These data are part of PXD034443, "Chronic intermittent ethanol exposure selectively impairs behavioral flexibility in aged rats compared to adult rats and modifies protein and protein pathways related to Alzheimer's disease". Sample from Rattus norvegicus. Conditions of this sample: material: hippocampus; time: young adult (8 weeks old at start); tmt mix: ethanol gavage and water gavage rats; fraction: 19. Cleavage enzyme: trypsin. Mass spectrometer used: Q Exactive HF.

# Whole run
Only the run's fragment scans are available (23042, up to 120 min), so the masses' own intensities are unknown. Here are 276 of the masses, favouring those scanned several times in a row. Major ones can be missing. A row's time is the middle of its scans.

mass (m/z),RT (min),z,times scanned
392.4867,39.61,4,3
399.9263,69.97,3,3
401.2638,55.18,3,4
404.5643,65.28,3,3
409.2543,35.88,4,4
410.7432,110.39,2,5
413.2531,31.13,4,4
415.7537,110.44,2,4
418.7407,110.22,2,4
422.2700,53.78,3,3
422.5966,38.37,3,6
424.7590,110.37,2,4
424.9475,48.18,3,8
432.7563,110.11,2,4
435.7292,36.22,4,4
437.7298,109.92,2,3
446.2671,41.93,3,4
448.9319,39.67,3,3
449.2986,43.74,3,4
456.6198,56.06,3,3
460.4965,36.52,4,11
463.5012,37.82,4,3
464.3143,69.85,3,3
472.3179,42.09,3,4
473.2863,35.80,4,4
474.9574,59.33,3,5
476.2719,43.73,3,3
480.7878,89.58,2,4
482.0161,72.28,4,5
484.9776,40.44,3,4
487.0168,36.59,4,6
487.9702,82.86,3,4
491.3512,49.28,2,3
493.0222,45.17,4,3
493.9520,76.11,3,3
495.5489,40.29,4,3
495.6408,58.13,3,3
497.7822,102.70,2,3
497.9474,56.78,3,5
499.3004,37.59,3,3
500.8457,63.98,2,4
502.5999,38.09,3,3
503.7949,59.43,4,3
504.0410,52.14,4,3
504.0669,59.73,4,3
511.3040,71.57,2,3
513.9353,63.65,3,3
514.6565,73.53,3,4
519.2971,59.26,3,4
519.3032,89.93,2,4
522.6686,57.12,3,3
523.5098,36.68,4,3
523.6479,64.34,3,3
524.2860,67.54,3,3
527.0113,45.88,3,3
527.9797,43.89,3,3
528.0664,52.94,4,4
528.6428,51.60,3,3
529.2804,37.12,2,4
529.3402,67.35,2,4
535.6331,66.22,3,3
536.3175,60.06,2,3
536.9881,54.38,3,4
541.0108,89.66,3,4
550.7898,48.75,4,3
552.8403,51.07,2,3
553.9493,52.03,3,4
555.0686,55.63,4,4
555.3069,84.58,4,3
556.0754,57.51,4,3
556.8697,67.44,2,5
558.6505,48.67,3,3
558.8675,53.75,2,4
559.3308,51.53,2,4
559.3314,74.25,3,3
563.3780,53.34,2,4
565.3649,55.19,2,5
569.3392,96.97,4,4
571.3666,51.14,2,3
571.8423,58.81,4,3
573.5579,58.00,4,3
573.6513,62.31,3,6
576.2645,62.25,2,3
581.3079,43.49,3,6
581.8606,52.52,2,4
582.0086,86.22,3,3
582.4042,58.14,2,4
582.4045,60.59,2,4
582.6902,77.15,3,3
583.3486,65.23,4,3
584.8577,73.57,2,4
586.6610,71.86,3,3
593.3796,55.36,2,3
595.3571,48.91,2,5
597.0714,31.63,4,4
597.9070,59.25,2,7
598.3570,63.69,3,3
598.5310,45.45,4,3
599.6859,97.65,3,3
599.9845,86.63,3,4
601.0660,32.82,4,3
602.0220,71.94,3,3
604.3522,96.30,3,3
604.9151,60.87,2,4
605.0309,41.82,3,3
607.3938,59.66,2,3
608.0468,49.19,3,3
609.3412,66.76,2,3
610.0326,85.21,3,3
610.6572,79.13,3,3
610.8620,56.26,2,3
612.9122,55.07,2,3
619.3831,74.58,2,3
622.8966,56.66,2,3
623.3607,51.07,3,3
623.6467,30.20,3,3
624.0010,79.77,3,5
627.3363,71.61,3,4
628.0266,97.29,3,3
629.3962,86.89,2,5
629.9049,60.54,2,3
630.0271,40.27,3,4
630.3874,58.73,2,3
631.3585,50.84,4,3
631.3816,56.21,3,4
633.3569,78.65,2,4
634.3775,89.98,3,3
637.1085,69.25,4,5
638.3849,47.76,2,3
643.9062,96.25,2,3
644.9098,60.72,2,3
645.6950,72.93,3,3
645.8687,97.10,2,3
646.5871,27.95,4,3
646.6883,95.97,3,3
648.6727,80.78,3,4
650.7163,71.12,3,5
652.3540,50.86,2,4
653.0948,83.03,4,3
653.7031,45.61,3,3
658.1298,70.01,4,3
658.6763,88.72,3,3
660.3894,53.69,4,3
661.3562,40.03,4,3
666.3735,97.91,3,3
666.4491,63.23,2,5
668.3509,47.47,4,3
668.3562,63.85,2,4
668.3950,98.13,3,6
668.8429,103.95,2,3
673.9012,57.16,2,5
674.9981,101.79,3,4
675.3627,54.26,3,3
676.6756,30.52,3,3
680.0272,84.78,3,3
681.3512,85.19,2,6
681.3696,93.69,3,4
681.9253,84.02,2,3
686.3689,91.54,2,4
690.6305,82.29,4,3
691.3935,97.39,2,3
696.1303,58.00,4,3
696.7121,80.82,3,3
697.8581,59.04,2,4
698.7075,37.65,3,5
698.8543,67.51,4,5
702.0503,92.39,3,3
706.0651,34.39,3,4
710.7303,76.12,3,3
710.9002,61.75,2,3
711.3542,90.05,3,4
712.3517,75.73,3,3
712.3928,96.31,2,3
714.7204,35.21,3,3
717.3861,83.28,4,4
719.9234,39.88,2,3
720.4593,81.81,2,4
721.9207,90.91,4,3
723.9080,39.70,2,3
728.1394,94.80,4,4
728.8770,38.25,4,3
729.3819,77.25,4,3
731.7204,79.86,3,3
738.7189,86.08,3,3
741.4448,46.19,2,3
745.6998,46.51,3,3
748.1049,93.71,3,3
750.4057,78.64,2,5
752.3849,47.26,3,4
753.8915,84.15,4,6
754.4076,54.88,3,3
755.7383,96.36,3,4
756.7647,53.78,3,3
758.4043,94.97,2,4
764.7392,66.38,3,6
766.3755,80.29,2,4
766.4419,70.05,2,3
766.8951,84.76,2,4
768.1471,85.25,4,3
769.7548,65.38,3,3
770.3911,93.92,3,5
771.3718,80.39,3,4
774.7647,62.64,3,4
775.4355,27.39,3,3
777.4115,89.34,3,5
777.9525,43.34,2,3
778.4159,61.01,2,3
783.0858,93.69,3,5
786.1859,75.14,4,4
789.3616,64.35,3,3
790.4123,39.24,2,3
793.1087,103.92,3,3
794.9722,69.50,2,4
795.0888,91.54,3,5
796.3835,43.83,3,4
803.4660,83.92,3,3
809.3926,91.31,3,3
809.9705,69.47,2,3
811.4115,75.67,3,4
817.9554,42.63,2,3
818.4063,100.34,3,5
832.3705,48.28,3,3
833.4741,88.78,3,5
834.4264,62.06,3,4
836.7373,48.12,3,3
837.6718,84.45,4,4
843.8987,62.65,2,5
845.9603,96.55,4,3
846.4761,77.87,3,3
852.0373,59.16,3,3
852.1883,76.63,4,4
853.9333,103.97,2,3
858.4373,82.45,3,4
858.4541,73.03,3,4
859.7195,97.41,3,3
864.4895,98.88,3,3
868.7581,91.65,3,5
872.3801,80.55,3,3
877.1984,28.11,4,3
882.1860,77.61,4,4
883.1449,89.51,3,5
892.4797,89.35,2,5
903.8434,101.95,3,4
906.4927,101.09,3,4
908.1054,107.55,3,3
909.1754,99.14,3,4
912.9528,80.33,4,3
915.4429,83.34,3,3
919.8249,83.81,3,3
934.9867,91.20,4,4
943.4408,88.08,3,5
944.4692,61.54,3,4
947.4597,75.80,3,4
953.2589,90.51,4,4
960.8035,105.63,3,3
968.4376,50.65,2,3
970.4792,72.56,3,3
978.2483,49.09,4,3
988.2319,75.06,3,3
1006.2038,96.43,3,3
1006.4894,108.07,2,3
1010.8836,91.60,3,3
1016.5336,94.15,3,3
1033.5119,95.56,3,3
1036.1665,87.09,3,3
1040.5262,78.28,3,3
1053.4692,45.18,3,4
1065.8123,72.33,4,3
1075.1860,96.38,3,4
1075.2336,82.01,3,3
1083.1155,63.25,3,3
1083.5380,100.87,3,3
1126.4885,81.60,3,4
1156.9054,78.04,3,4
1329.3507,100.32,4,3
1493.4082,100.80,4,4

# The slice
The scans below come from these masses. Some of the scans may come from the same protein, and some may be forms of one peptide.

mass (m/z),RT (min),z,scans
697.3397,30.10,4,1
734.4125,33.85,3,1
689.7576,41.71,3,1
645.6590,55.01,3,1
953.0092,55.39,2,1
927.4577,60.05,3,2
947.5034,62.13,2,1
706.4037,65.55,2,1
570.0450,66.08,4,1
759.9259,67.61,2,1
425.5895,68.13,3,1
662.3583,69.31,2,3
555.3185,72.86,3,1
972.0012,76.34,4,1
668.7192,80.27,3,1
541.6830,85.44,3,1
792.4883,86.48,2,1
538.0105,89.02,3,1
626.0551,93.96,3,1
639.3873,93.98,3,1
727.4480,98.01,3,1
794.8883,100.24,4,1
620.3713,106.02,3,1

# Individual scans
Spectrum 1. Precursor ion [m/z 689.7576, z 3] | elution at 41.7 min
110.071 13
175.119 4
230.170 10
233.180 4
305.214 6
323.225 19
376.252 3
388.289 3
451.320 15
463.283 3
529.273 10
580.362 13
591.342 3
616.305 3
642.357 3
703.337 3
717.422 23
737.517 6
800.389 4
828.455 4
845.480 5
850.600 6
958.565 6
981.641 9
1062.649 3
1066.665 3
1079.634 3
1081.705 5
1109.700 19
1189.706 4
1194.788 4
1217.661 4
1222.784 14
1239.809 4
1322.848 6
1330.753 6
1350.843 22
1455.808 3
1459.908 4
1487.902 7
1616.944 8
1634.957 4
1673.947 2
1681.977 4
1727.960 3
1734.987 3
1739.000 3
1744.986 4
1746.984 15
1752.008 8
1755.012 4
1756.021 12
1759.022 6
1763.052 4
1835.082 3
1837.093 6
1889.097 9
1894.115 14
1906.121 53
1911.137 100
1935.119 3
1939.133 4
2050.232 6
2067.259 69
Interpretation: (+304.21)-K(+304.21)LMQLQHEK(+304.21)
Match probability: 0.99
Source protein: Coiled-coil domain containing 6 (Ccdc6, D4AEK9)
Fragment matches: 110.071 -> Imm-H; 305.214 -> cleaved tag; 451.320 -> y1; 580.362 -> y2; 717.422 -> y3; 737.517 -> b1; 828.455 -> y4-NH3; 845.480 -> y4; 850.600 -> b2; 958.565 -> y5; 981.641 -> b3; 1081.705 -> a4; 1109.700 -> b4; 1194.788 -> a5; 1217.661 -> y7; 1222.784 -> b5; 1322.848 -> a6; 1330.753 -> y8; 1350.843 -> b6; 1459.908 -> a7; 1487.902 -> b7; 1616.944 -> b8; 2067.259 -> precursor

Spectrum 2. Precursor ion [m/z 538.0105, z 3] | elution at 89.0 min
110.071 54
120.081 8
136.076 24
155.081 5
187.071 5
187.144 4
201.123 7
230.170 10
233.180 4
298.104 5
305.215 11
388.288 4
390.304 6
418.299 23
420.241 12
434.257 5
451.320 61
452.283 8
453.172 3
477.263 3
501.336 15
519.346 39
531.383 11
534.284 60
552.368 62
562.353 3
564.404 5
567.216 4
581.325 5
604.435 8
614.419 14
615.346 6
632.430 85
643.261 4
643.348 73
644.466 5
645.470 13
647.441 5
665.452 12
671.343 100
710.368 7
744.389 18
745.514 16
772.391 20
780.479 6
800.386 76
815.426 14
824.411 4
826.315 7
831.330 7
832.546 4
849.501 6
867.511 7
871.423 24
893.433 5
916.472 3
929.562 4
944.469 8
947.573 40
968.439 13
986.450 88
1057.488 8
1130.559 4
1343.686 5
Interpretation: (+304.21)-ITLLSDLTK(+304.21)
Match probability: 0.99
Source protein: Thioredoxin-dependent peroxide reductase, mitochondrial (Prdx3, Q9Z0V6)
Fragment matches: 305.215 -> cleaved tag; 390.304 -> a1; 418.299 -> b1; 434.257 -> y5(2+); 451.320 -> y1; 501.336 -> b2-H2O; 519.346 -> b2; 552.368 -> y2; 604.435 -> a3; 614.419 -> b3-H2O; 632.430 -> b3; 647.441 -> y3-H2O; 665.452 -> y3; 745.514 -> b4; 780.479 -> y4; 832.546 -> b5; 849.501 -> y5-H2O; 867.511 -> y5; 929.562 -> b6-H2O; 947.573 -> b6

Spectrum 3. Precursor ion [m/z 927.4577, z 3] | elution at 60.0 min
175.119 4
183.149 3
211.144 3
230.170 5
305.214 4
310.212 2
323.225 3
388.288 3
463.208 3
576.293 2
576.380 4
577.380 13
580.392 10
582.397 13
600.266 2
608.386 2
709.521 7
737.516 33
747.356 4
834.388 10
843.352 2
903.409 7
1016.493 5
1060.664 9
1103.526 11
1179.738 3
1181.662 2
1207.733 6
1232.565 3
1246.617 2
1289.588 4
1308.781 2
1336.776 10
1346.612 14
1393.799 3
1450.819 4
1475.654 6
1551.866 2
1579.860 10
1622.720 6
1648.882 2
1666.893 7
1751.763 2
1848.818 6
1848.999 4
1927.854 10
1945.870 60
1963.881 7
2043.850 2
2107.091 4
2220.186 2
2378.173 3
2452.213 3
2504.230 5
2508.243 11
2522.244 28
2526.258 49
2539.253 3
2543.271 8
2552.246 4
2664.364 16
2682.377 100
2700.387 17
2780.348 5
Interpretation: (+304.21)-K(+304.21)PPEFEGGESLS(+79.97)SGNLC(+57.02)QR
Match probability: 0.98
Source protein: Serine/threonine-protein kinase MARK1 (Mark1, O08678)
Fragment matches: 175.119 -> y1; 305.214 -> cleaved tag; 463.208 -> y3; 576.293 -> y4; 600.266 -> int PPEFE; 709.521 -> a1; 737.516 -> b1; 747.356 -> y6; 834.388 -> y7; 903.409 -> y8-H3PO4; 1016.493 -> y9-H3PO4; 1060.664 -> b4; 1103.526 -> y10-H3PO4; 1179.738 -> a5; 1207.733 -> b5; 1232.565 -> y11-H3PO4; 1289.588 -> y12-H3PO4; 1308.781 -> a6; 1336.776 -> b6; 1346.612 -> y13-H3PO4; 1393.799 -> b7; 1450.819 -> b8; 1475.654 -> y14-H3PO4; 1551.866 -> a9; 1579.860 -> b9; 1622.720 -> y15-H3PO4; 1648.882 -> b10-H2O; 1666.893 -> b10; 1751.763 -> y16-H3PO4; 1848.818 -> y17-H3PO4; 1848.999 -> b12-H3PO4; 1945.870 -> y18-H3PO4; 2043.850 -> y18; 2107.091 -> b15-H3PO4; 2220.186 -> b16-H3PO4; 2780.348 -> precursor

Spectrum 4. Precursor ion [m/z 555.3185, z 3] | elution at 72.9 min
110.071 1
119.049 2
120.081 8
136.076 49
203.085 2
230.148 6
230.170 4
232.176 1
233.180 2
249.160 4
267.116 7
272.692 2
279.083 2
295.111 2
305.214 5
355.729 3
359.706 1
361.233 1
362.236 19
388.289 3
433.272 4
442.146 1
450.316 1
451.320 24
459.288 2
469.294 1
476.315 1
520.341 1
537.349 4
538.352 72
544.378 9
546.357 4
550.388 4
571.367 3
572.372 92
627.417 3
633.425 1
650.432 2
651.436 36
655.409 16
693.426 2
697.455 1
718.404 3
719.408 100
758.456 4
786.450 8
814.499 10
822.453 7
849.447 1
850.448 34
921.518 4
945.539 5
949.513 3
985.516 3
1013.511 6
Interpretation: (+304.21)-GPLM(+15.99)MYISK(+304.21)
Match probability: 0.99
Source protein: Elongation factor 2 (Eef2, P05197)
Fragment matches: 136.076 -> Imm-Y; 267.116 -> int MY-CO; 279.083 -> int M(+15.99)M; 295.111 -> int MY; 305.214 -> cleaved tag; 362.236 -> b1; 442.146 -> int M(+15.99)MY; 451.320 -> y1; 459.288 -> b2; 520.341 -> y2-H2O; 538.352 -> y2; 544.378 -> a3; 572.372 -> b3; 633.425 -> y3-H2O; 651.436 -> y3; 655.409 -> b4-CH4SO; 719.408 -> b4; 786.450 -> b5-CH4SO; 814.499 -> y4; 822.453 -> a5; 850.448 -> b5; 945.539 -> y5; 949.513 -> b6-CH4SO; 985.516 -> a6; 1013.511 -> b6

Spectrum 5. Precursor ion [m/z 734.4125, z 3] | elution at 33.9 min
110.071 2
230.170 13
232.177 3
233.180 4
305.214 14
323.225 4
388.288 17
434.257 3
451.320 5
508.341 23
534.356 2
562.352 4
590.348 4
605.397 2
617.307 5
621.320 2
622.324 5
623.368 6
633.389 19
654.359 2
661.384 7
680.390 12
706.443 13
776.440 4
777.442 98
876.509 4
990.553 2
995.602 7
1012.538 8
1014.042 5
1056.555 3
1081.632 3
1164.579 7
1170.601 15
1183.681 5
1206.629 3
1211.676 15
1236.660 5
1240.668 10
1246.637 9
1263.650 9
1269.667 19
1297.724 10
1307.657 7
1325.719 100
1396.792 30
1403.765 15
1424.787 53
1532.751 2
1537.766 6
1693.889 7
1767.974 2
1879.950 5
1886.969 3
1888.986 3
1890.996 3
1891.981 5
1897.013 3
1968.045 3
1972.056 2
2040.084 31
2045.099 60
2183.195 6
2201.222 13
Interpretation: (+304.21)-EK(+304.21)ESENVPGDGK(+304.21)
Match probability: 0.99
Source protein: RB binding protein 6, ubiquitin ligase (Rbbp6, A0ABK0LEQ4)
Fragment matches: 305.214 -> cleaved tag; 434.257 -> b1; 451.320 -> y1; 508.341 -> y2; 534.356 -> int K(+304.21)E-CO; 562.352 -> int K(+304.21)E; 623.368 -> y3; 654.359 -> b6-H2O(2+); 680.390 -> y4; 777.442 -> y5; 876.509 -> y6; 990.553 -> y7; 995.602 -> b3; 1183.681 -> a5; 1206.629 -> y9; 1211.676 -> b5; 1297.724 -> a6; 1325.719 -> b6; 1396.792 -> a7; 1424.787 -> b7; 1693.889 -> b10; 1767.974 -> y11; 2201.222 -> precursor

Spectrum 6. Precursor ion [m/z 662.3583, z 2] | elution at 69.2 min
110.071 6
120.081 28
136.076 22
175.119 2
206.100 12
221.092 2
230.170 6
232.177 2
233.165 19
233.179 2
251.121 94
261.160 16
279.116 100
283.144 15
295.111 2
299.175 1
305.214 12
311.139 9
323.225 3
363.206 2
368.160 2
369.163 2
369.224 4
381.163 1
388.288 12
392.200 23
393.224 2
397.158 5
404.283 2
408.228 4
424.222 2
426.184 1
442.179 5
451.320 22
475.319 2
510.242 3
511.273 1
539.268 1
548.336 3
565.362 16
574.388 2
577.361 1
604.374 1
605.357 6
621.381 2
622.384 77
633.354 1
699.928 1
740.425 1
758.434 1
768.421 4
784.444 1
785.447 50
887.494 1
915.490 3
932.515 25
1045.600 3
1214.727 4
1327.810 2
Interpretation: MFIFYGNK(+304.21)
Match probability: 0.99
Source protein: AP-2 complex subunit alpha-2 (Ap2a2, P18484)
Fragment matches: 120.081 -> Imm-F; 136.076 -> Imm-Y; 221.092 -> int YG; 233.165 -> int FI-CO; 251.121 -> a2; 261.160 -> int FI; 279.116 -> b2; 283.144 -> int FY-CO; 305.214 -> cleaved tag; 311.139 -> int FY; 368.160 -> int FYG; 392.200 -> b3; 393.224 -> y4(2+); 408.228 -> int FIF; 424.222 -> int IFY; 451.320 -> y1; 511.273 -> a4; 539.268 -> b4; 548.336 -> y2-NH3; 565.362 -> y2; 604.374 -> y3-H2O; 605.357 -> y3-NH3; 622.384 -> y3; 768.421 -> y4-NH3; 785.447 -> y4; 915.490 -> y5-NH3; 932.515 -> y5; 1045.600 -> y6

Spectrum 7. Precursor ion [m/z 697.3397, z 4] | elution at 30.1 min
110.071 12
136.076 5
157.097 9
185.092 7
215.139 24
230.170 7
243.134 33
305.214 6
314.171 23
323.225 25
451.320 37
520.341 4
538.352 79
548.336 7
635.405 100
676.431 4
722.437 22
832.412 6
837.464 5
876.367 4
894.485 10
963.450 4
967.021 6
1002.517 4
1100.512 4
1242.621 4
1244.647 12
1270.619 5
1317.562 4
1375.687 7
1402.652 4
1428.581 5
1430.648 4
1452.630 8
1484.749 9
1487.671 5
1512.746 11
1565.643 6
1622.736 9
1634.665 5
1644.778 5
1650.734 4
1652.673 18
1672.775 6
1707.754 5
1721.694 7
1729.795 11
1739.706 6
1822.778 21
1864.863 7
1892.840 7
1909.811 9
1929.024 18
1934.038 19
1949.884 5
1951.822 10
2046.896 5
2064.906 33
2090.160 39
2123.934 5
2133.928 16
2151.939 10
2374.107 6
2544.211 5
Interpretation: (+304.21)-LEAVSHTSDMHC(+57.02)GYGDSPSK(+304.21)
Match probability: 0.99
Source protein: Adenylyl cyclase-associated protein 1 (Cap1, Q08163)
Fragment matches: 110.071 -> Imm-H; 136.076 -> Imm-Y; 157.097 -> int SP-CO; 185.092 -> int SP; 305.214 -> cleaved tag; 451.320 -> y1; 520.341 -> y2-H2O; 538.352 -> y2; 635.405 -> y3; 722.437 -> y4; 837.464 -> y5; 894.485 -> y6; 1244.647 -> b9; 1375.687 -> b10; 1484.749 -> a11; 1512.746 -> b11; 1644.778 -> a12; 1672.775 -> b12; 1729.795 -> b13; 1949.884 -> b15; 2046.896 -> b16-H2O; 2064.906 -> b16; 2123.934 -> a17; 2133.928 -> b17-H2O; 2151.939 -> b17

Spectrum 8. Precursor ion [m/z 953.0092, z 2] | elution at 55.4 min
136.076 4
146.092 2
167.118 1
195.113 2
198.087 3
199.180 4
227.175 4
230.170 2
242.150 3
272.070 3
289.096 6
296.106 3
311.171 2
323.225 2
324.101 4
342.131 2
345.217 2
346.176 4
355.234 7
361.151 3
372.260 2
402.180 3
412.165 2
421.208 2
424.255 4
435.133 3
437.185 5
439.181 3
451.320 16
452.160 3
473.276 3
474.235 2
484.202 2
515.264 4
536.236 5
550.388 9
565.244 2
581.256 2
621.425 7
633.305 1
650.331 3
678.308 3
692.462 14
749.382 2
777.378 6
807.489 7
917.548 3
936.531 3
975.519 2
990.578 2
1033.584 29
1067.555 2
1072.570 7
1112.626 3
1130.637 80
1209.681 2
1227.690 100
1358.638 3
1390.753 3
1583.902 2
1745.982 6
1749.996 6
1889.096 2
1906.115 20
Interpretation: LLQC(+57.02)YPPPEDAAVK(+304.21)
Match probability: 0.99
Source protein: a variant or close relative of AP-2 complex subunit alpha-2 (Ap2a2, P18484)
Fragment matches: 136.076 -> Imm-Y; 167.118 -> int PP-CO; 195.113 -> int PP; 199.180 -> a2; 227.175 -> b2; 242.150 -> int LQ; 289.096 -> int QC(+57.02); 296.106 -> int C(+57.02)Y-CO; 324.101 -> int C(+57.02)Y; 342.131 -> int PED; 355.234 -> b3; 402.180 -> int LQC(+57.02); 421.208 -> int PPPE; 439.181 -> int PPED; 451.320 -> y1; 452.160 -> int QC(+57.02)Y; 484.202 -> int PEDAA; 515.264 -> b4; 536.236 -> int PPPED; 550.388 -> y2; 565.244 -> int LQC(+57.02)Y; 581.256 -> int PPEDAA; 621.425 -> y3; 692.462 -> y4; 807.489 -> y5; 936.531 -> y6; 1033.584 -> y7; 1112.626 -> y8-H2O; 1130.637 -> y8; 1209.681 -> y9-H2O; 1227.690 -> y9; 1390.753 -> y10

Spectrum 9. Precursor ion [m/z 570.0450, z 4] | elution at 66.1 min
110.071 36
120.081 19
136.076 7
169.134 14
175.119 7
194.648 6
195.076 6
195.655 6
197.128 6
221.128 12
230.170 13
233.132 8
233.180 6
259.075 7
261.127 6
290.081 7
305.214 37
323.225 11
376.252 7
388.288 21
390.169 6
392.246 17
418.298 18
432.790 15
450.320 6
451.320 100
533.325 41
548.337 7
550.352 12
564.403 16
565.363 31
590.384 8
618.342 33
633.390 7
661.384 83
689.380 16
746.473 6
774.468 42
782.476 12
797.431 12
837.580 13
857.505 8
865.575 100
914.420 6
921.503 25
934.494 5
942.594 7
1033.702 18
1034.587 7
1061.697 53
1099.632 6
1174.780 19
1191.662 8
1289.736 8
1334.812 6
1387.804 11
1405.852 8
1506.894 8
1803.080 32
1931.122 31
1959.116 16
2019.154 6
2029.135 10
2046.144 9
Interpretation: (+304.21)-IDQLM(+15.99)IEM(+15.99)DGTENK(+304.21)
Match probability: 0.99
Source protein: Alpha-enolase (Eno1, P04764)
Fragment matches: 305.214 -> cleaved tag; 390.169 -> int M(+15.99)IE; 418.298 -> b1; 451.320 -> y1; 533.325 -> b2; 548.337 -> y2-NH3; 565.363 -> y2; 633.390 -> a3; 661.384 -> b3; 746.473 -> a4; 774.468 -> b4; 857.505 -> b5-CH4SO; 921.503 -> b5; 1034.587 -> b6; 1099.632 -> b7-CH4SO

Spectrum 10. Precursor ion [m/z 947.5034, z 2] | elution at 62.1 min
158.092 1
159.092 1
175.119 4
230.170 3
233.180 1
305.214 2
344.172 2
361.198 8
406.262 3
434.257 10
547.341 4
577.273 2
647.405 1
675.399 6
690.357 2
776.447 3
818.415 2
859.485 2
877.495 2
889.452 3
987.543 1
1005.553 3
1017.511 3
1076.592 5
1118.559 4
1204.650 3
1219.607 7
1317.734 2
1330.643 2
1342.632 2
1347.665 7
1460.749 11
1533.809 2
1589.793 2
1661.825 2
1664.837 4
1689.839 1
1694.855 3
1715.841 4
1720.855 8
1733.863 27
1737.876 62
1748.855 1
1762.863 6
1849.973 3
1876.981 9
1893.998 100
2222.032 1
Interpretation: (+304.21)-ELQTTQAQLSEWR
Match probability: 0.99
Source protein: Myosin heavy chain 14 (Myh14, F1LNF0)
Fragment matches: 158.092 -> y1-NH3; 159.092 -> Imm-W; 175.119 -> y1; 305.214 -> cleaved tag; 344.172 -> y2-NH3; 361.198 -> y2; 406.262 -> a1; 434.257 -> b1; 547.341 -> b2; 577.273 -> y4; 647.405 -> a3; 675.399 -> b3; 690.357 -> y5; 776.447 -> b4; 818.415 -> y6; 859.485 -> b5-H2O; 877.495 -> b5; 889.452 -> y7; 987.543 -> b6-H2O; 1005.553 -> b6; 1017.511 -> y8; 1076.592 -> b7; 1118.559 -> y9; 1204.650 -> b8; 1219.607 -> y10; 1317.734 -> b9; 1330.643 -> y11-NH3; 1347.665 -> y11; 1460.749 -> y12; 1533.809 -> b11; 1893.998 -> precursor

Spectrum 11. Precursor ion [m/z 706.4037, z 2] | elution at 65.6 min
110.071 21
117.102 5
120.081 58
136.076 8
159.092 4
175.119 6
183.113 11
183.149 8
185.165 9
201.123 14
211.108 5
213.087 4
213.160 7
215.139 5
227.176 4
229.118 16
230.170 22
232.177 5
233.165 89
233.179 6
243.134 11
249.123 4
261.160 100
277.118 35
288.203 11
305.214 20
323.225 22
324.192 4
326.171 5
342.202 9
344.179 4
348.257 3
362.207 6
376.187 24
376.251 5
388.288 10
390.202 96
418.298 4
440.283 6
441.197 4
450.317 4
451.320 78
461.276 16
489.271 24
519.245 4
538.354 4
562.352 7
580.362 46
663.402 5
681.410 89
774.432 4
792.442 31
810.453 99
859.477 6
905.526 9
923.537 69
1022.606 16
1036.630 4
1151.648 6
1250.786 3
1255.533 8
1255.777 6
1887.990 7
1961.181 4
Interpretation: LFEVIETEK(+304.21)
Match probability: 0.99
Source protein: Serine/threonine-protein kinase MARK1 (Mark1, O08678) (or a close relative)
Fragment matches: 120.081 -> Imm-F; 185.165 -> int VI-CO; 201.123 -> int EV-CO; 211.108 -> int EV-H2O; 213.160 -> int VI; 215.139 -> int IE-CO; 229.118 -> int EV; 233.165 -> a2; 243.134 -> int IE; 249.123 -> int FE-CO; 261.160 -> b2; 277.118 -> int FE; 305.214 -> cleaved tag; 324.192 -> int EVI-H2O; 326.171 -> int IET-H2O; 342.202 -> int EVI; 344.179 -> int IET; 362.207 -> a3; 376.187 -> int FEV; 390.202 -> b3; 451.320 -> y1; 461.276 -> a4; 489.271 -> b4; 562.352 -> y2-H2O; 580.362 -> y2; 663.402 -> y3-H2O; 681.410 -> y3; 792.442 -> y4-H2O; 810.453 -> y4; 905.526 -> y5-H2O; 923.537 -> y5; 1022.606 -> y6; 1151.648 -> y7

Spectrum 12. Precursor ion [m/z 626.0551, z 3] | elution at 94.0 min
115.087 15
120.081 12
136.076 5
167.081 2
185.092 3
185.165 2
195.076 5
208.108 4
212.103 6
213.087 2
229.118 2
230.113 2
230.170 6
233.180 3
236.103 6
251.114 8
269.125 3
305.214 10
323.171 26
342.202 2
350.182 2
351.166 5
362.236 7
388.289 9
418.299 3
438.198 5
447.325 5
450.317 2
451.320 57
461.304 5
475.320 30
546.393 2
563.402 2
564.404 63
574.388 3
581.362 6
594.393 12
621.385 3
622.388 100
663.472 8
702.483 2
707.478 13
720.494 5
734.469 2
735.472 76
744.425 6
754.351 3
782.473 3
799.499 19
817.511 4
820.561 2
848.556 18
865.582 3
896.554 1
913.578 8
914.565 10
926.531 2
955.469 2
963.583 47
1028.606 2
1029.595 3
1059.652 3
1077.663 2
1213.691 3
Interpretation: unassigned

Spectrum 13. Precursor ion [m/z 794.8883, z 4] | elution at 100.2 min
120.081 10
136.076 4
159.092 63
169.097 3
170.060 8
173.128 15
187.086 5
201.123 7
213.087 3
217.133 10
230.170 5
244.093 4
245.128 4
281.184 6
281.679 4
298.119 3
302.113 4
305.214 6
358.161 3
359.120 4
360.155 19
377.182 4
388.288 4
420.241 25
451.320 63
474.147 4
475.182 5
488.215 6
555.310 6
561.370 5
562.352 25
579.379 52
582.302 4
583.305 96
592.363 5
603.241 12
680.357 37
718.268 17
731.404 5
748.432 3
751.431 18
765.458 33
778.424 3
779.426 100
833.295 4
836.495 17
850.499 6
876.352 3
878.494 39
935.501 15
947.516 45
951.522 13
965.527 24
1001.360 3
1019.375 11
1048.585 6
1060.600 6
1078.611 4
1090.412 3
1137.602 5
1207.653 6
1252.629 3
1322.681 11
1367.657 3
Interpretation: (+304.21)-DYPVVSIEDPFDQDDWDAWQK(+304.21)
Match probability: 0.99
Source protein: Alpha-enolase (Eno1, P04764)
Fragment matches: 120.081 -> Imm-F; 136.076 -> Imm-Y; 159.092 -> Imm-W; 173.128 -> int SI-CO; 201.123 -> int SI; 213.087 -> int DP; 217.133 -> int PF-CO; 244.093 -> int DQ; 245.128 -> int PF; 281.679 -> y2-NH3(2+); 302.113 -> int DW; 305.214 -> cleaved tag; 358.161 -> int IED; 359.120 -> int DQD; 360.155 -> int DPF; 420.241 -> b1; 451.320 -> y1; 474.147 -> int DQDD; 475.182 -> int DPFD; 488.215 -> int PFDQ; 555.310 -> a2; 561.370 -> y2-H2O; 562.352 -> y2-NH3; 579.379 -> y2; 583.305 -> b2; 603.241 -> int PFDQD; 680.357 -> b3; 718.268 -> int PFDQDD; 748.432 -> y3-NH3; 751.431 -> a4; 765.458 -> y3; 779.426 -> b4; 836.495 -> y4; 850.499 -> a5; 878.494 -> b5; 947.516 -> b6-H2O; 951.522 -> y5; 965.527 -> b6; 1060.600 -> b7-H2O; 1078.611 -> b7; 1137.602 -> y6; 1207.653 -> b8; 1252.629 -> y7; 1322.681 -> b9; 1367.657 -> y8

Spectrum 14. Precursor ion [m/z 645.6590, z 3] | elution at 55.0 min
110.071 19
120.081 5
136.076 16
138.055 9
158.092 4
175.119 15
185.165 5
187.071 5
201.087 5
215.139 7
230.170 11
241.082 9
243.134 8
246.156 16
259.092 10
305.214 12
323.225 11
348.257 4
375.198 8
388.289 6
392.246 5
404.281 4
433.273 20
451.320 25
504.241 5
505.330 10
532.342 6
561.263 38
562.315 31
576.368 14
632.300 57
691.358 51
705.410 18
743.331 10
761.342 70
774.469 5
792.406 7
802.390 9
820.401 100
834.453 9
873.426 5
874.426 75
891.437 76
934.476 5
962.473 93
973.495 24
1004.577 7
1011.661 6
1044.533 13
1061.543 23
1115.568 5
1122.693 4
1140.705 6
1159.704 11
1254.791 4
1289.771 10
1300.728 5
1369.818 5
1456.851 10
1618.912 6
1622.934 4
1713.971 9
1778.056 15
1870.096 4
Interpretation: (+304.21)-QEEEAAVLEAGEEAR
Match probability: 0.99
Source protein: Myosin heavy chain 14 (Myh14, F1LNF0)
Fragment matches: 158.092 -> y1-NH3; 175.119 -> y1; 187.071 -> int GE; 201.087 -> int EA; 215.139 -> int LE-CO; 241.082 -> int EE-H2O; 243.134 -> int LE; 246.156 -> y2; 259.092 -> int EE; 305.214 -> cleaved tag; 375.198 -> y3; 433.273 -> b1; 504.241 -> y4; 561.263 -> y5; 562.315 -> b2; 632.300 -> y6; 691.358 -> b3; 743.331 -> y7-H2O; 761.342 -> y7; 792.406 -> a4; 802.390 -> b4-H2O; 820.401 -> b4; 873.426 -> b5-H2O; 874.426 -> y8; 891.437 -> b5; 934.476 -> a6; 962.473 -> b6; 973.495 -> y9; 1044.533 -> y10; 1061.543 -> b7; 1115.568 -> y11
Looks chimeric with: (+304.21)-SIAEEQYSDLEK(+304.21)EK(+304.21), 4+, precursor 646.11. Ions: 451.320 -> y1; 505.330 -> b2; 576.368 -> b3; 705.410 -> b4; 834.453 -> b5; 1254.791 -> y5; 1369.818 -> y6; 1456.851 -> y7

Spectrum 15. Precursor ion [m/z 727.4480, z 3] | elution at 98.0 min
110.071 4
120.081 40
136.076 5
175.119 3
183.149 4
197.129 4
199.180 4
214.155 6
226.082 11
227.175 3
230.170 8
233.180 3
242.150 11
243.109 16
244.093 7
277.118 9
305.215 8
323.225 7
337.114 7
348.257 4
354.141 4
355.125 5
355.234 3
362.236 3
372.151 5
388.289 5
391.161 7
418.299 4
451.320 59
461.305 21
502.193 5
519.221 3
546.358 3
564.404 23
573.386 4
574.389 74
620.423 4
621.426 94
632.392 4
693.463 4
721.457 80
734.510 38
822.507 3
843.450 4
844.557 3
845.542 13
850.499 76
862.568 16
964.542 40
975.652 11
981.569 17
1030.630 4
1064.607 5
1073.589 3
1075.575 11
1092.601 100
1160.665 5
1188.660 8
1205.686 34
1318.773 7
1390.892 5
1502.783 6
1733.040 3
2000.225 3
Interpretation: (+304.21)-GVLFENQLLQIGLK(+304.21)
Match probability: 0.99
Source protein: AP-2 complex subunit alpha-2 (Ap2a2, P18484)
Fragment matches: 120.081 -> Imm-F; 199.180 -> int LL-CO; 214.155 -> int QL-CO; 226.082 -> int EN-H2O; 227.175 -> int LL; 242.150 -> int QL; 243.109 -> int NQ; 244.093 -> int EN; 277.118 -> int FE; 305.215 -> cleaved tag; 354.141 -> int ENQ-H2O; 355.234 -> int QLL; 362.236 -> b1; 372.151 -> int ENQ; 391.161 -> int FEN; 451.320 -> y1; 461.305 -> b2; 519.221 -> int FENQ; 564.404 -> y2; 574.389 -> b3; 621.426 -> y3; 693.463 -> a4; 721.457 -> b4; 734.510 -> y4; 822.507 -> a5; 845.542 -> y5-NH3; 850.499 -> b5; 862.568 -> y5; 964.542 -> b6; 975.652 -> y6; 1064.607 -> a7; 1075.575 -> b7-NH3; 1092.601 -> b7; 1188.660 -> b8-NH3; 1205.686 -> b8; 1318.773 -> b9

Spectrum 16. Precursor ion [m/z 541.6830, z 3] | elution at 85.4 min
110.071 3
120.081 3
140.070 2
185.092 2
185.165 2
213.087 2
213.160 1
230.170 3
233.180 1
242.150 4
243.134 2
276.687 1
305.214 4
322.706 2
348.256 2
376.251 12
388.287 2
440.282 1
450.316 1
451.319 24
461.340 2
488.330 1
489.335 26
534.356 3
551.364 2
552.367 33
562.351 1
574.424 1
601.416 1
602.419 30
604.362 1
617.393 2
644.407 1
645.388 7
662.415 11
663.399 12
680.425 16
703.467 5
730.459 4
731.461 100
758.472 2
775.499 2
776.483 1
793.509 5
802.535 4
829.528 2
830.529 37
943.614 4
Interpretation: (+304.21)-AILEVLQTK(+304.21)
Match probability: 0.99
Source protein: Triokinase/FMN cyclase (Tkfc, Q4KLZ6)
Fragment matches: 185.165 -> int VL-CO; 213.160 -> int VL; 242.150 -> int LQ; 243.134 -> int LE; 276.687 -> y2(2+); 305.214 -> cleaved tag; 348.256 -> a1; 376.251 -> b1; 451.319 -> y1; 461.340 -> a2; 489.335 -> b2; 534.356 -> y2-H2O; 552.367 -> y2; 574.424 -> a3; 602.419 -> b3; 662.415 -> y3-H2O; 663.399 -> y3-NH3; 680.425 -> y3; 703.467 -> a4; 731.461 -> b4; 775.499 -> y4-H2O; 776.483 -> y4-NH3; 793.509 -> y4; 802.535 -> a5; 830.529 -> b5; 943.614 -> b6

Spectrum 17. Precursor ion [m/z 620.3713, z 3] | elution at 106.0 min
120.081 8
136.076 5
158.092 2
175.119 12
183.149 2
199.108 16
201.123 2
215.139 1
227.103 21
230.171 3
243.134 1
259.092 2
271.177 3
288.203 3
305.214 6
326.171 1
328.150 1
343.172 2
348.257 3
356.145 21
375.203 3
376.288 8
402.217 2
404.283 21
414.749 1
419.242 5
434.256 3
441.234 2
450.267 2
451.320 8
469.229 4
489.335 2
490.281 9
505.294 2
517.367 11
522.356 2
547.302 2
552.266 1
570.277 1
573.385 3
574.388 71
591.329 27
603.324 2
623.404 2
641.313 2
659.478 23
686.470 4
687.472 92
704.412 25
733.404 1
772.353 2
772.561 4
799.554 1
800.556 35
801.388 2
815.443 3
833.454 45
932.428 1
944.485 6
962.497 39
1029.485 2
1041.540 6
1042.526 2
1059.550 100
Interpretation: (+304.21)-VLGLLPEEITAMLR
Match probability: 0.99
Source protein: Myosin heavy chain 14 (Myh14, F1LNF0)
Fragment matches: 158.092 -> y1-NH3; 175.119 -> y1; 199.108 -> int PE-CO; 215.139 -> int IT; 227.103 -> int PE; 243.134 -> int EI; 259.092 -> int EE; 271.177 -> y2-NH3; 288.203 -> y2; 305.214 -> cleaved tag; 356.145 -> int PEE; 376.288 -> a1; 402.217 -> y3-NH3; 404.283 -> b1; 419.242 -> y3; 469.229 -> int LPEE; 490.281 -> y4; 517.367 -> b2; 570.277 -> int PEEIT; 574.388 -> b3; 591.329 -> y5; 641.313 -> int PEEITA; 659.478 -> a4; 687.472 -> b4; 704.412 -> y6; 772.561 -> a5; 800.556 -> b5; 815.443 -> y7-H2O; 833.454 -> y7; 944.485 -> y8-H2O; 962.497 -> y8; 1041.540 -> y9-H2O; 1042.526 -> y9-NH3; 1059.550 -> y9

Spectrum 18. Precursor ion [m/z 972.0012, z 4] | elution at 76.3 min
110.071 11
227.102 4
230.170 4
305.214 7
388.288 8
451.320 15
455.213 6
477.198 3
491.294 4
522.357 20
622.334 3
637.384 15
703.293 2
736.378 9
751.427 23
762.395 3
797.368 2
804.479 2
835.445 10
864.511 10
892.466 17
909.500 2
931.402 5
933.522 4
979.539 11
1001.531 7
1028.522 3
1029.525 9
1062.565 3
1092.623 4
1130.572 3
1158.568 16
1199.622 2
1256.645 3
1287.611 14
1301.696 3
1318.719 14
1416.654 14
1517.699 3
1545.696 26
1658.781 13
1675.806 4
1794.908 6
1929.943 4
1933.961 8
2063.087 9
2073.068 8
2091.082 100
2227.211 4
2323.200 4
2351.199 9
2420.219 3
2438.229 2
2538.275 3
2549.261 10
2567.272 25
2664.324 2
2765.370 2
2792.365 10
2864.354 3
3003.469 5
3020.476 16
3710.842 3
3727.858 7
Interpretation: (+304.21)-WMNVGHEEEELK(+304.21)PYSEPELDLNDAK(+304.21)
Match probability: 0.99
Source protein: Serine/threonine-protein kinase MARK1 (Mark1, O08678)
Fragment matches: 110.071 -> Imm-H; 227.102 -> int EP; 305.214 -> cleaved tag; 451.320 -> y1; 455.213 -> int PELD; 477.198 -> int PYSE; 491.294 -> b1; 522.357 -> y2; 622.334 -> b2; 637.384 -> y3; 703.293 -> int PYSEPE; 736.378 -> b3; 751.427 -> y4; 804.479 -> int EELK(+304.21); 835.445 -> b4; 864.511 -> y5; 892.466 -> b5; 979.539 -> y6; 1001.531 -> a6; 1029.525 -> b6; 1092.623 -> y7; 1130.572 -> a7; 1158.568 -> b7; 1287.611 -> b8; 1301.696 -> y9-NH3; 1318.719 -> y9; 1416.654 -> b9; 1517.699 -> a10; 1545.696 -> b10; 1658.781 -> b11; 1794.908 -> y13; 2063.087 -> a12; 2073.068 -> b12-H2O; 2091.082 -> b12; 2227.211 -> y14; 2323.200 -> a14; 2351.199 -> b14; 2420.219 -> b15-H2O; 2438.229 -> b15; 2549.261 -> b16-H2O; 2567.272 -> b16; 2664.324 -> b17; 3003.469 -> b20-H2O

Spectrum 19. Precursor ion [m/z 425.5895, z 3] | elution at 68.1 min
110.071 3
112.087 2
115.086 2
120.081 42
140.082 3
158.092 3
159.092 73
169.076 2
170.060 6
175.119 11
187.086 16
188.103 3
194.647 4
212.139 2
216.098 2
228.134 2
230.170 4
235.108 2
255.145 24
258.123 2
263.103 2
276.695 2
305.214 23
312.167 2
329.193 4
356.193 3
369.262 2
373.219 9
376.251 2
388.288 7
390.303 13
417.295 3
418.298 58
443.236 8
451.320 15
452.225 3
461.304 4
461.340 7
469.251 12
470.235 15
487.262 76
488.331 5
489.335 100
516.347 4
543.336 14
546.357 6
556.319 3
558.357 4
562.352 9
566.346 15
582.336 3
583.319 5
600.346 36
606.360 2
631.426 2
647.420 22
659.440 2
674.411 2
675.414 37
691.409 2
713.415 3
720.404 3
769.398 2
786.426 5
Interpretation: (+304.21)-LAWINTPR
Match probability: 0.99
Source protein: Thioredoxin-dependent peroxide reductase, mitochondrial (Prdx3, Q9Z0V6) (or a close relative)
Fragment matches: 112.087 -> Imm-R-NH3; 158.092 -> y1-NH3; 159.092 -> Imm-W; 175.119 -> y1; 188.103 -> int NT-CO; 216.098 -> int NT; 228.134 -> int IN; 255.145 -> y2-NH3; 258.123 -> int AW; 305.214 -> cleaved tag; 356.193 -> y3-NH3; 373.219 -> y3; 390.303 -> a1; 418.298 -> b1; 461.340 -> a2; 469.251 -> y4-H2O; 470.235 -> y4-NH3; 487.262 -> y4; 489.335 -> b2; 582.336 -> y5-H2O; 583.319 -> y5-NH3; 600.346 -> y5; 647.420 -> a3; 675.414 -> b3; 769.398 -> y6-NH3; 786.426 -> y6

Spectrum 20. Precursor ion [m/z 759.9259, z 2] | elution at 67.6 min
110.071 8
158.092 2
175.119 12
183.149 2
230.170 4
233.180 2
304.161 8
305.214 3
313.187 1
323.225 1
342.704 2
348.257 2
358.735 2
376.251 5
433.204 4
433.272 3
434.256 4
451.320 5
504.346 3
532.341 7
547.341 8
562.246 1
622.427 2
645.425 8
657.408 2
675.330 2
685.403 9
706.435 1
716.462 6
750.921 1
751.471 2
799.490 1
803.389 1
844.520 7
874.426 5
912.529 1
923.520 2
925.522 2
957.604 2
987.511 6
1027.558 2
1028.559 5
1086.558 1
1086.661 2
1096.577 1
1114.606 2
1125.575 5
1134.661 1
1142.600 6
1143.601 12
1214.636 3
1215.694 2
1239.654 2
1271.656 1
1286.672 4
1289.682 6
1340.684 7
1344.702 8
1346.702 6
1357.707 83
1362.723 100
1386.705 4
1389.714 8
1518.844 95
Interpretation: (+304.21)-AGVLAQLEEER
Match probability: 0.99
Source protein: Myosin heavy chain 14 (Myh14, F1LNF0)
Fragment matches: 158.092 -> y1-NH3; 175.119 -> y1; 304.161 -> y2; 305.214 -> cleaved tag; 313.187 -> int LAQ; 348.257 -> a1; 376.251 -> b1; 433.204 -> y3; 433.272 -> b2; 504.346 -> a3; 532.341 -> b3; 562.246 -> y4; 645.425 -> b4; 675.330 -> y5; 716.462 -> b5; 750.921 -> precursor-H2O(2+); 803.389 -> y6; 844.520 -> b6; 874.426 -> y7; 957.604 -> b7; 987.511 -> y8; 1143.601 -> y10; 1215.694 -> b9; 1518.844 -> precursor

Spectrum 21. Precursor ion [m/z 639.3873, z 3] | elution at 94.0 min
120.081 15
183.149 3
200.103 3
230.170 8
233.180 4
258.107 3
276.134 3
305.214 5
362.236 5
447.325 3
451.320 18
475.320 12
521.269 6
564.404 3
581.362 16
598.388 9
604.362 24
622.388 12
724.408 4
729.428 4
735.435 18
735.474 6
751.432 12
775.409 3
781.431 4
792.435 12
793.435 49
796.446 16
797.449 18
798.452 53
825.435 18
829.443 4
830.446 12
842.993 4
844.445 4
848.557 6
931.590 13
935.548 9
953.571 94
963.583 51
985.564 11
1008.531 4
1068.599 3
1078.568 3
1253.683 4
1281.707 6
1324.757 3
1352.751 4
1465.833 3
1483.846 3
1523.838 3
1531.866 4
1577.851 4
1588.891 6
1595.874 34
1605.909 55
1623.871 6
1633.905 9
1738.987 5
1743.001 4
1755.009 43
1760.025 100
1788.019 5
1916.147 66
Interpretation: (+304.21)-GLFIIDPNGVIK(+304.21) with a sodium ion in place of a proton (+21.982 Da) (unlocalised)
Match probability: 0.40
Source protein: Thioredoxin-dependent peroxide reductase, mitochondrial (Prdx3, Q9Z0V6), if the peptide is right
Fragment matches: 120.081 -> Imm-F; 305.214 -> cleaved tag; 362.236 -> b1; 447.325 -> a2; 451.320 -> y1; 475.320 -> b2; 564.404 -> y2; 622.388 -> b3; 735.474 -> b4; 848.557 -> b5; 931.590 -> y6; 985.564 -> b6; 1068.599 -> y7; 1253.683 -> b9; 1324.757 -> a10; 1352.751 -> b10; 1465.833 -> b11; 1916.147 -> precursor

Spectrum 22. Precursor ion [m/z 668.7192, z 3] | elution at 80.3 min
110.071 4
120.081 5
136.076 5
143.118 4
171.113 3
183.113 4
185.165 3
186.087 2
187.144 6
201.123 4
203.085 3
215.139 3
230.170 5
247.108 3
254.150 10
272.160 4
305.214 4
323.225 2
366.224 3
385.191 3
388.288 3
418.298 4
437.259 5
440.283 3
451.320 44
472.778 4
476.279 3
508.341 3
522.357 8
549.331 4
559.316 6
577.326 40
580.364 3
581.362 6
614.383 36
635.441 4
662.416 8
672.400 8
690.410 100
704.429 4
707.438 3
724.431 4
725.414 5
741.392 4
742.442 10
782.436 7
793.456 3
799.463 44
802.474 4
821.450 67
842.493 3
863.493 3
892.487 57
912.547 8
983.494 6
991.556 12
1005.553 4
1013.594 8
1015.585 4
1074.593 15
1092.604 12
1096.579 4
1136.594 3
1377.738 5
Interpretation: (+304.21)-GNTLMAVTLGQYK(+304.21)
Match probability: 0.99
Source protein: N-acetylgalactosamine-6-sulfatase (Galns, Q32KJ6)
Fragment matches: 136.076 -> Imm-Y; 143.118 -> int AV-CO; 171.113 -> int AV; 183.113 -> int VT-H2O; 186.087 -> int GQ; 187.144 -> int TL-CO; 201.123 -> int VT; 203.085 -> int MA; 215.139 -> int TL; 254.150 -> int AVT-H2O; 272.160 -> int AVT; 305.214 -> cleaved tag; 451.320 -> y1; 476.279 -> b2; 549.331 -> a3; 559.316 -> b3-H2O; 577.326 -> b3; 614.383 -> y2; 662.416 -> a4; 672.400 -> b4-H2O; 690.410 -> b4; 724.431 -> y3-H2O; 725.414 -> y3-NH3; 742.442 -> y3; 782.436 -> y4-NH3; 793.456 -> a5; 799.463 -> y4; 821.450 -> b5; 892.487 -> b6; 912.547 -> y5; 991.556 -> b7; 1013.594 -> y6; 1074.593 -> b8-H2O; 1092.604 -> b8

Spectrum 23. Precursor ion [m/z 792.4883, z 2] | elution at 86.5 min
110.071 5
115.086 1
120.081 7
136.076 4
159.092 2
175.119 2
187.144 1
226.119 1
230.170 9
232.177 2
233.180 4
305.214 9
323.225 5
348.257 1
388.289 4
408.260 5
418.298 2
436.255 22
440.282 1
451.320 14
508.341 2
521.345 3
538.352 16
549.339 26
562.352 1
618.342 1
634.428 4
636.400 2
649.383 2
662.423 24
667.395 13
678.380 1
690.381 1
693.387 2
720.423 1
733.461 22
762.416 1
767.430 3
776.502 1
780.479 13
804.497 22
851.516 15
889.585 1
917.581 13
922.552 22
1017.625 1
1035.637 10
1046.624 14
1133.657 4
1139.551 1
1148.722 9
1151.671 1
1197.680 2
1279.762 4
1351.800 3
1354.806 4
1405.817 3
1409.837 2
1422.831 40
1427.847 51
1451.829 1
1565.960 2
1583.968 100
Interpretation: (+304.21)-MLIAALESK(+304.21)
Match probability: 0.99
Source protein: Myosin heavy chain 14 (Myh14, F1LNF0)
Fragment matches: 305.214 -> cleaved tag; 408.260 -> a1; 436.255 -> b1; 451.320 -> y1; 521.345 -> a2; 538.352 -> y2; 549.339 -> b2; 634.428 -> a3; 649.383 -> y3-H2O; 662.423 -> b3; 667.395 -> y3; 733.461 -> b4; 776.502 -> a5; 780.479 -> y4; 804.497 -> b5; 851.516 -> y5; 889.585 -> a6; 917.581 -> b6; 922.552 -> y6; 1017.625 -> y7-H2O; 1035.637 -> y7; 1046.624 -> b7; 1133.657 -> b8; 1148.722 -> y8; 1583.968 -> precursor

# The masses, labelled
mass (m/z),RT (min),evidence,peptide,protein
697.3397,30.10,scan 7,(+304.21)-LEAVSHTSDMHC(+57.02)GYGDSPSK(+304.21),Cap1
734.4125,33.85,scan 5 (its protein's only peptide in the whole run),(+304.21)-EK(+304.21)ESENVPGDGK(+304.21),Rbbp6 (rests on one peptide)
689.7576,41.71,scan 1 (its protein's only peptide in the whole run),(+304.21)-K(+304.21)LMQLQHEK(+304.21),Ccdc6 (rests on one peptide)
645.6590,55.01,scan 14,(+304.21)-QEEEAAVLEAGEEAR,Myh14
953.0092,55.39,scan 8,LLQC(+57.02)YPPPEDAAVK(+304.21),a variant or close relative of Ap2a2
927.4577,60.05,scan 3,(+304.21)-K(+304.21)PPEFEGGESLS(+79.97)SGNLC(+57.02)QR,Mark1
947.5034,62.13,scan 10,(+304.21)-ELQTTQAQLSEWR,Myh14
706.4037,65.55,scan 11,LFEVIETEK(+304.21),Mark1 (or a close relative)
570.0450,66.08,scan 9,(+304.21)-IDQLM(+15.99)IEM(+15.99)DGTENK(+304.21),Eno1
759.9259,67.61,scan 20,(+304.21)-AGVLAQLEEER,Myh14
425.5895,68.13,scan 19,(+304.21)-LAWINTPR,Prdx3 (or a close relative)
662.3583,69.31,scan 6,MFIFYGNK(+304.21),Ap2a2
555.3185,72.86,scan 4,(+304.21)-GPLM(+15.99)MYISK(+304.21),Eef2
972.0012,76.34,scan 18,(+304.21)-WMNVGHEEEELK(+304.21)PYSEPELDLNDAK(+304.21),Mark1
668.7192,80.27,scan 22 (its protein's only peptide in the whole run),(+304.21)-GNTLMAVTLGQYK(+304.21),Galns (rests on one peptide)
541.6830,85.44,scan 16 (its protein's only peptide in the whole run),(+304.21)-AILEVLQTK(+304.21),Tkfc (rests on one peptide)
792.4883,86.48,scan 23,(+304.21)-MLIAALESK(+304.21),Myh14
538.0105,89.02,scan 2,(+304.21)-ITLLSDLTK(+304.21),Prdx3
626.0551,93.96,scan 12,no label,-
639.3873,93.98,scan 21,"(+304.21)-GLFIIDPNGVIK(+304.21) plus a sodium ion in place of a proton (+21.982 Da), site not determined (only a guess)","Prdx3, if the peptide is right"
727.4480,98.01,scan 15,(+304.21)-GVLFENQLLQIGLK(+304.21),Ap2a2
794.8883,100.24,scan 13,(+304.21)-DYPVVSIEDPFDQDDWDAWQK(+304.21),Eno1
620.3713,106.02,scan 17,(+304.21)-VLGLLPEEITAMLR,Myh14

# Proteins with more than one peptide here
- Scans 2 and 19: 2 peptides of Thioredoxin-dependent peroxide reductase, mitochondrial (Prdx3, Q9Z0V6). These scans cover residues 142-149 and 159-167 of its 257 residues. 1 of the peptides could also come from a close relative. Scan 21 may belong here too.
- Scans 3, 11 and 18: 3 peptides of Serine/threonine-protein kinase MARK1 (Mark1, O08678). These scans cover residues 122-130, 310-334 and 371-389 of its 793 residues. 1 of the peptides could also come from a close relative.
- Scans 6, 8 and 15: 3 peptides of AP-2 complex subunit alpha-2 (Ap2a2, P18484) or of its close relatives.
- Scans 9 and 13: 2 peptides of Alpha-enolase (Eno1, P04764). These scans cover residues 90-103 and 286-306 of its 434 residues.
- Scans 10, 14, 17, 20 and 23: 5 peptides of Myosin heavy chain 14 (Myh14, F1LNF0). These scans cover residues 371-384, 806-816, 1399-1411, 1414-1428 and 1848-1856 of its 2013 residues.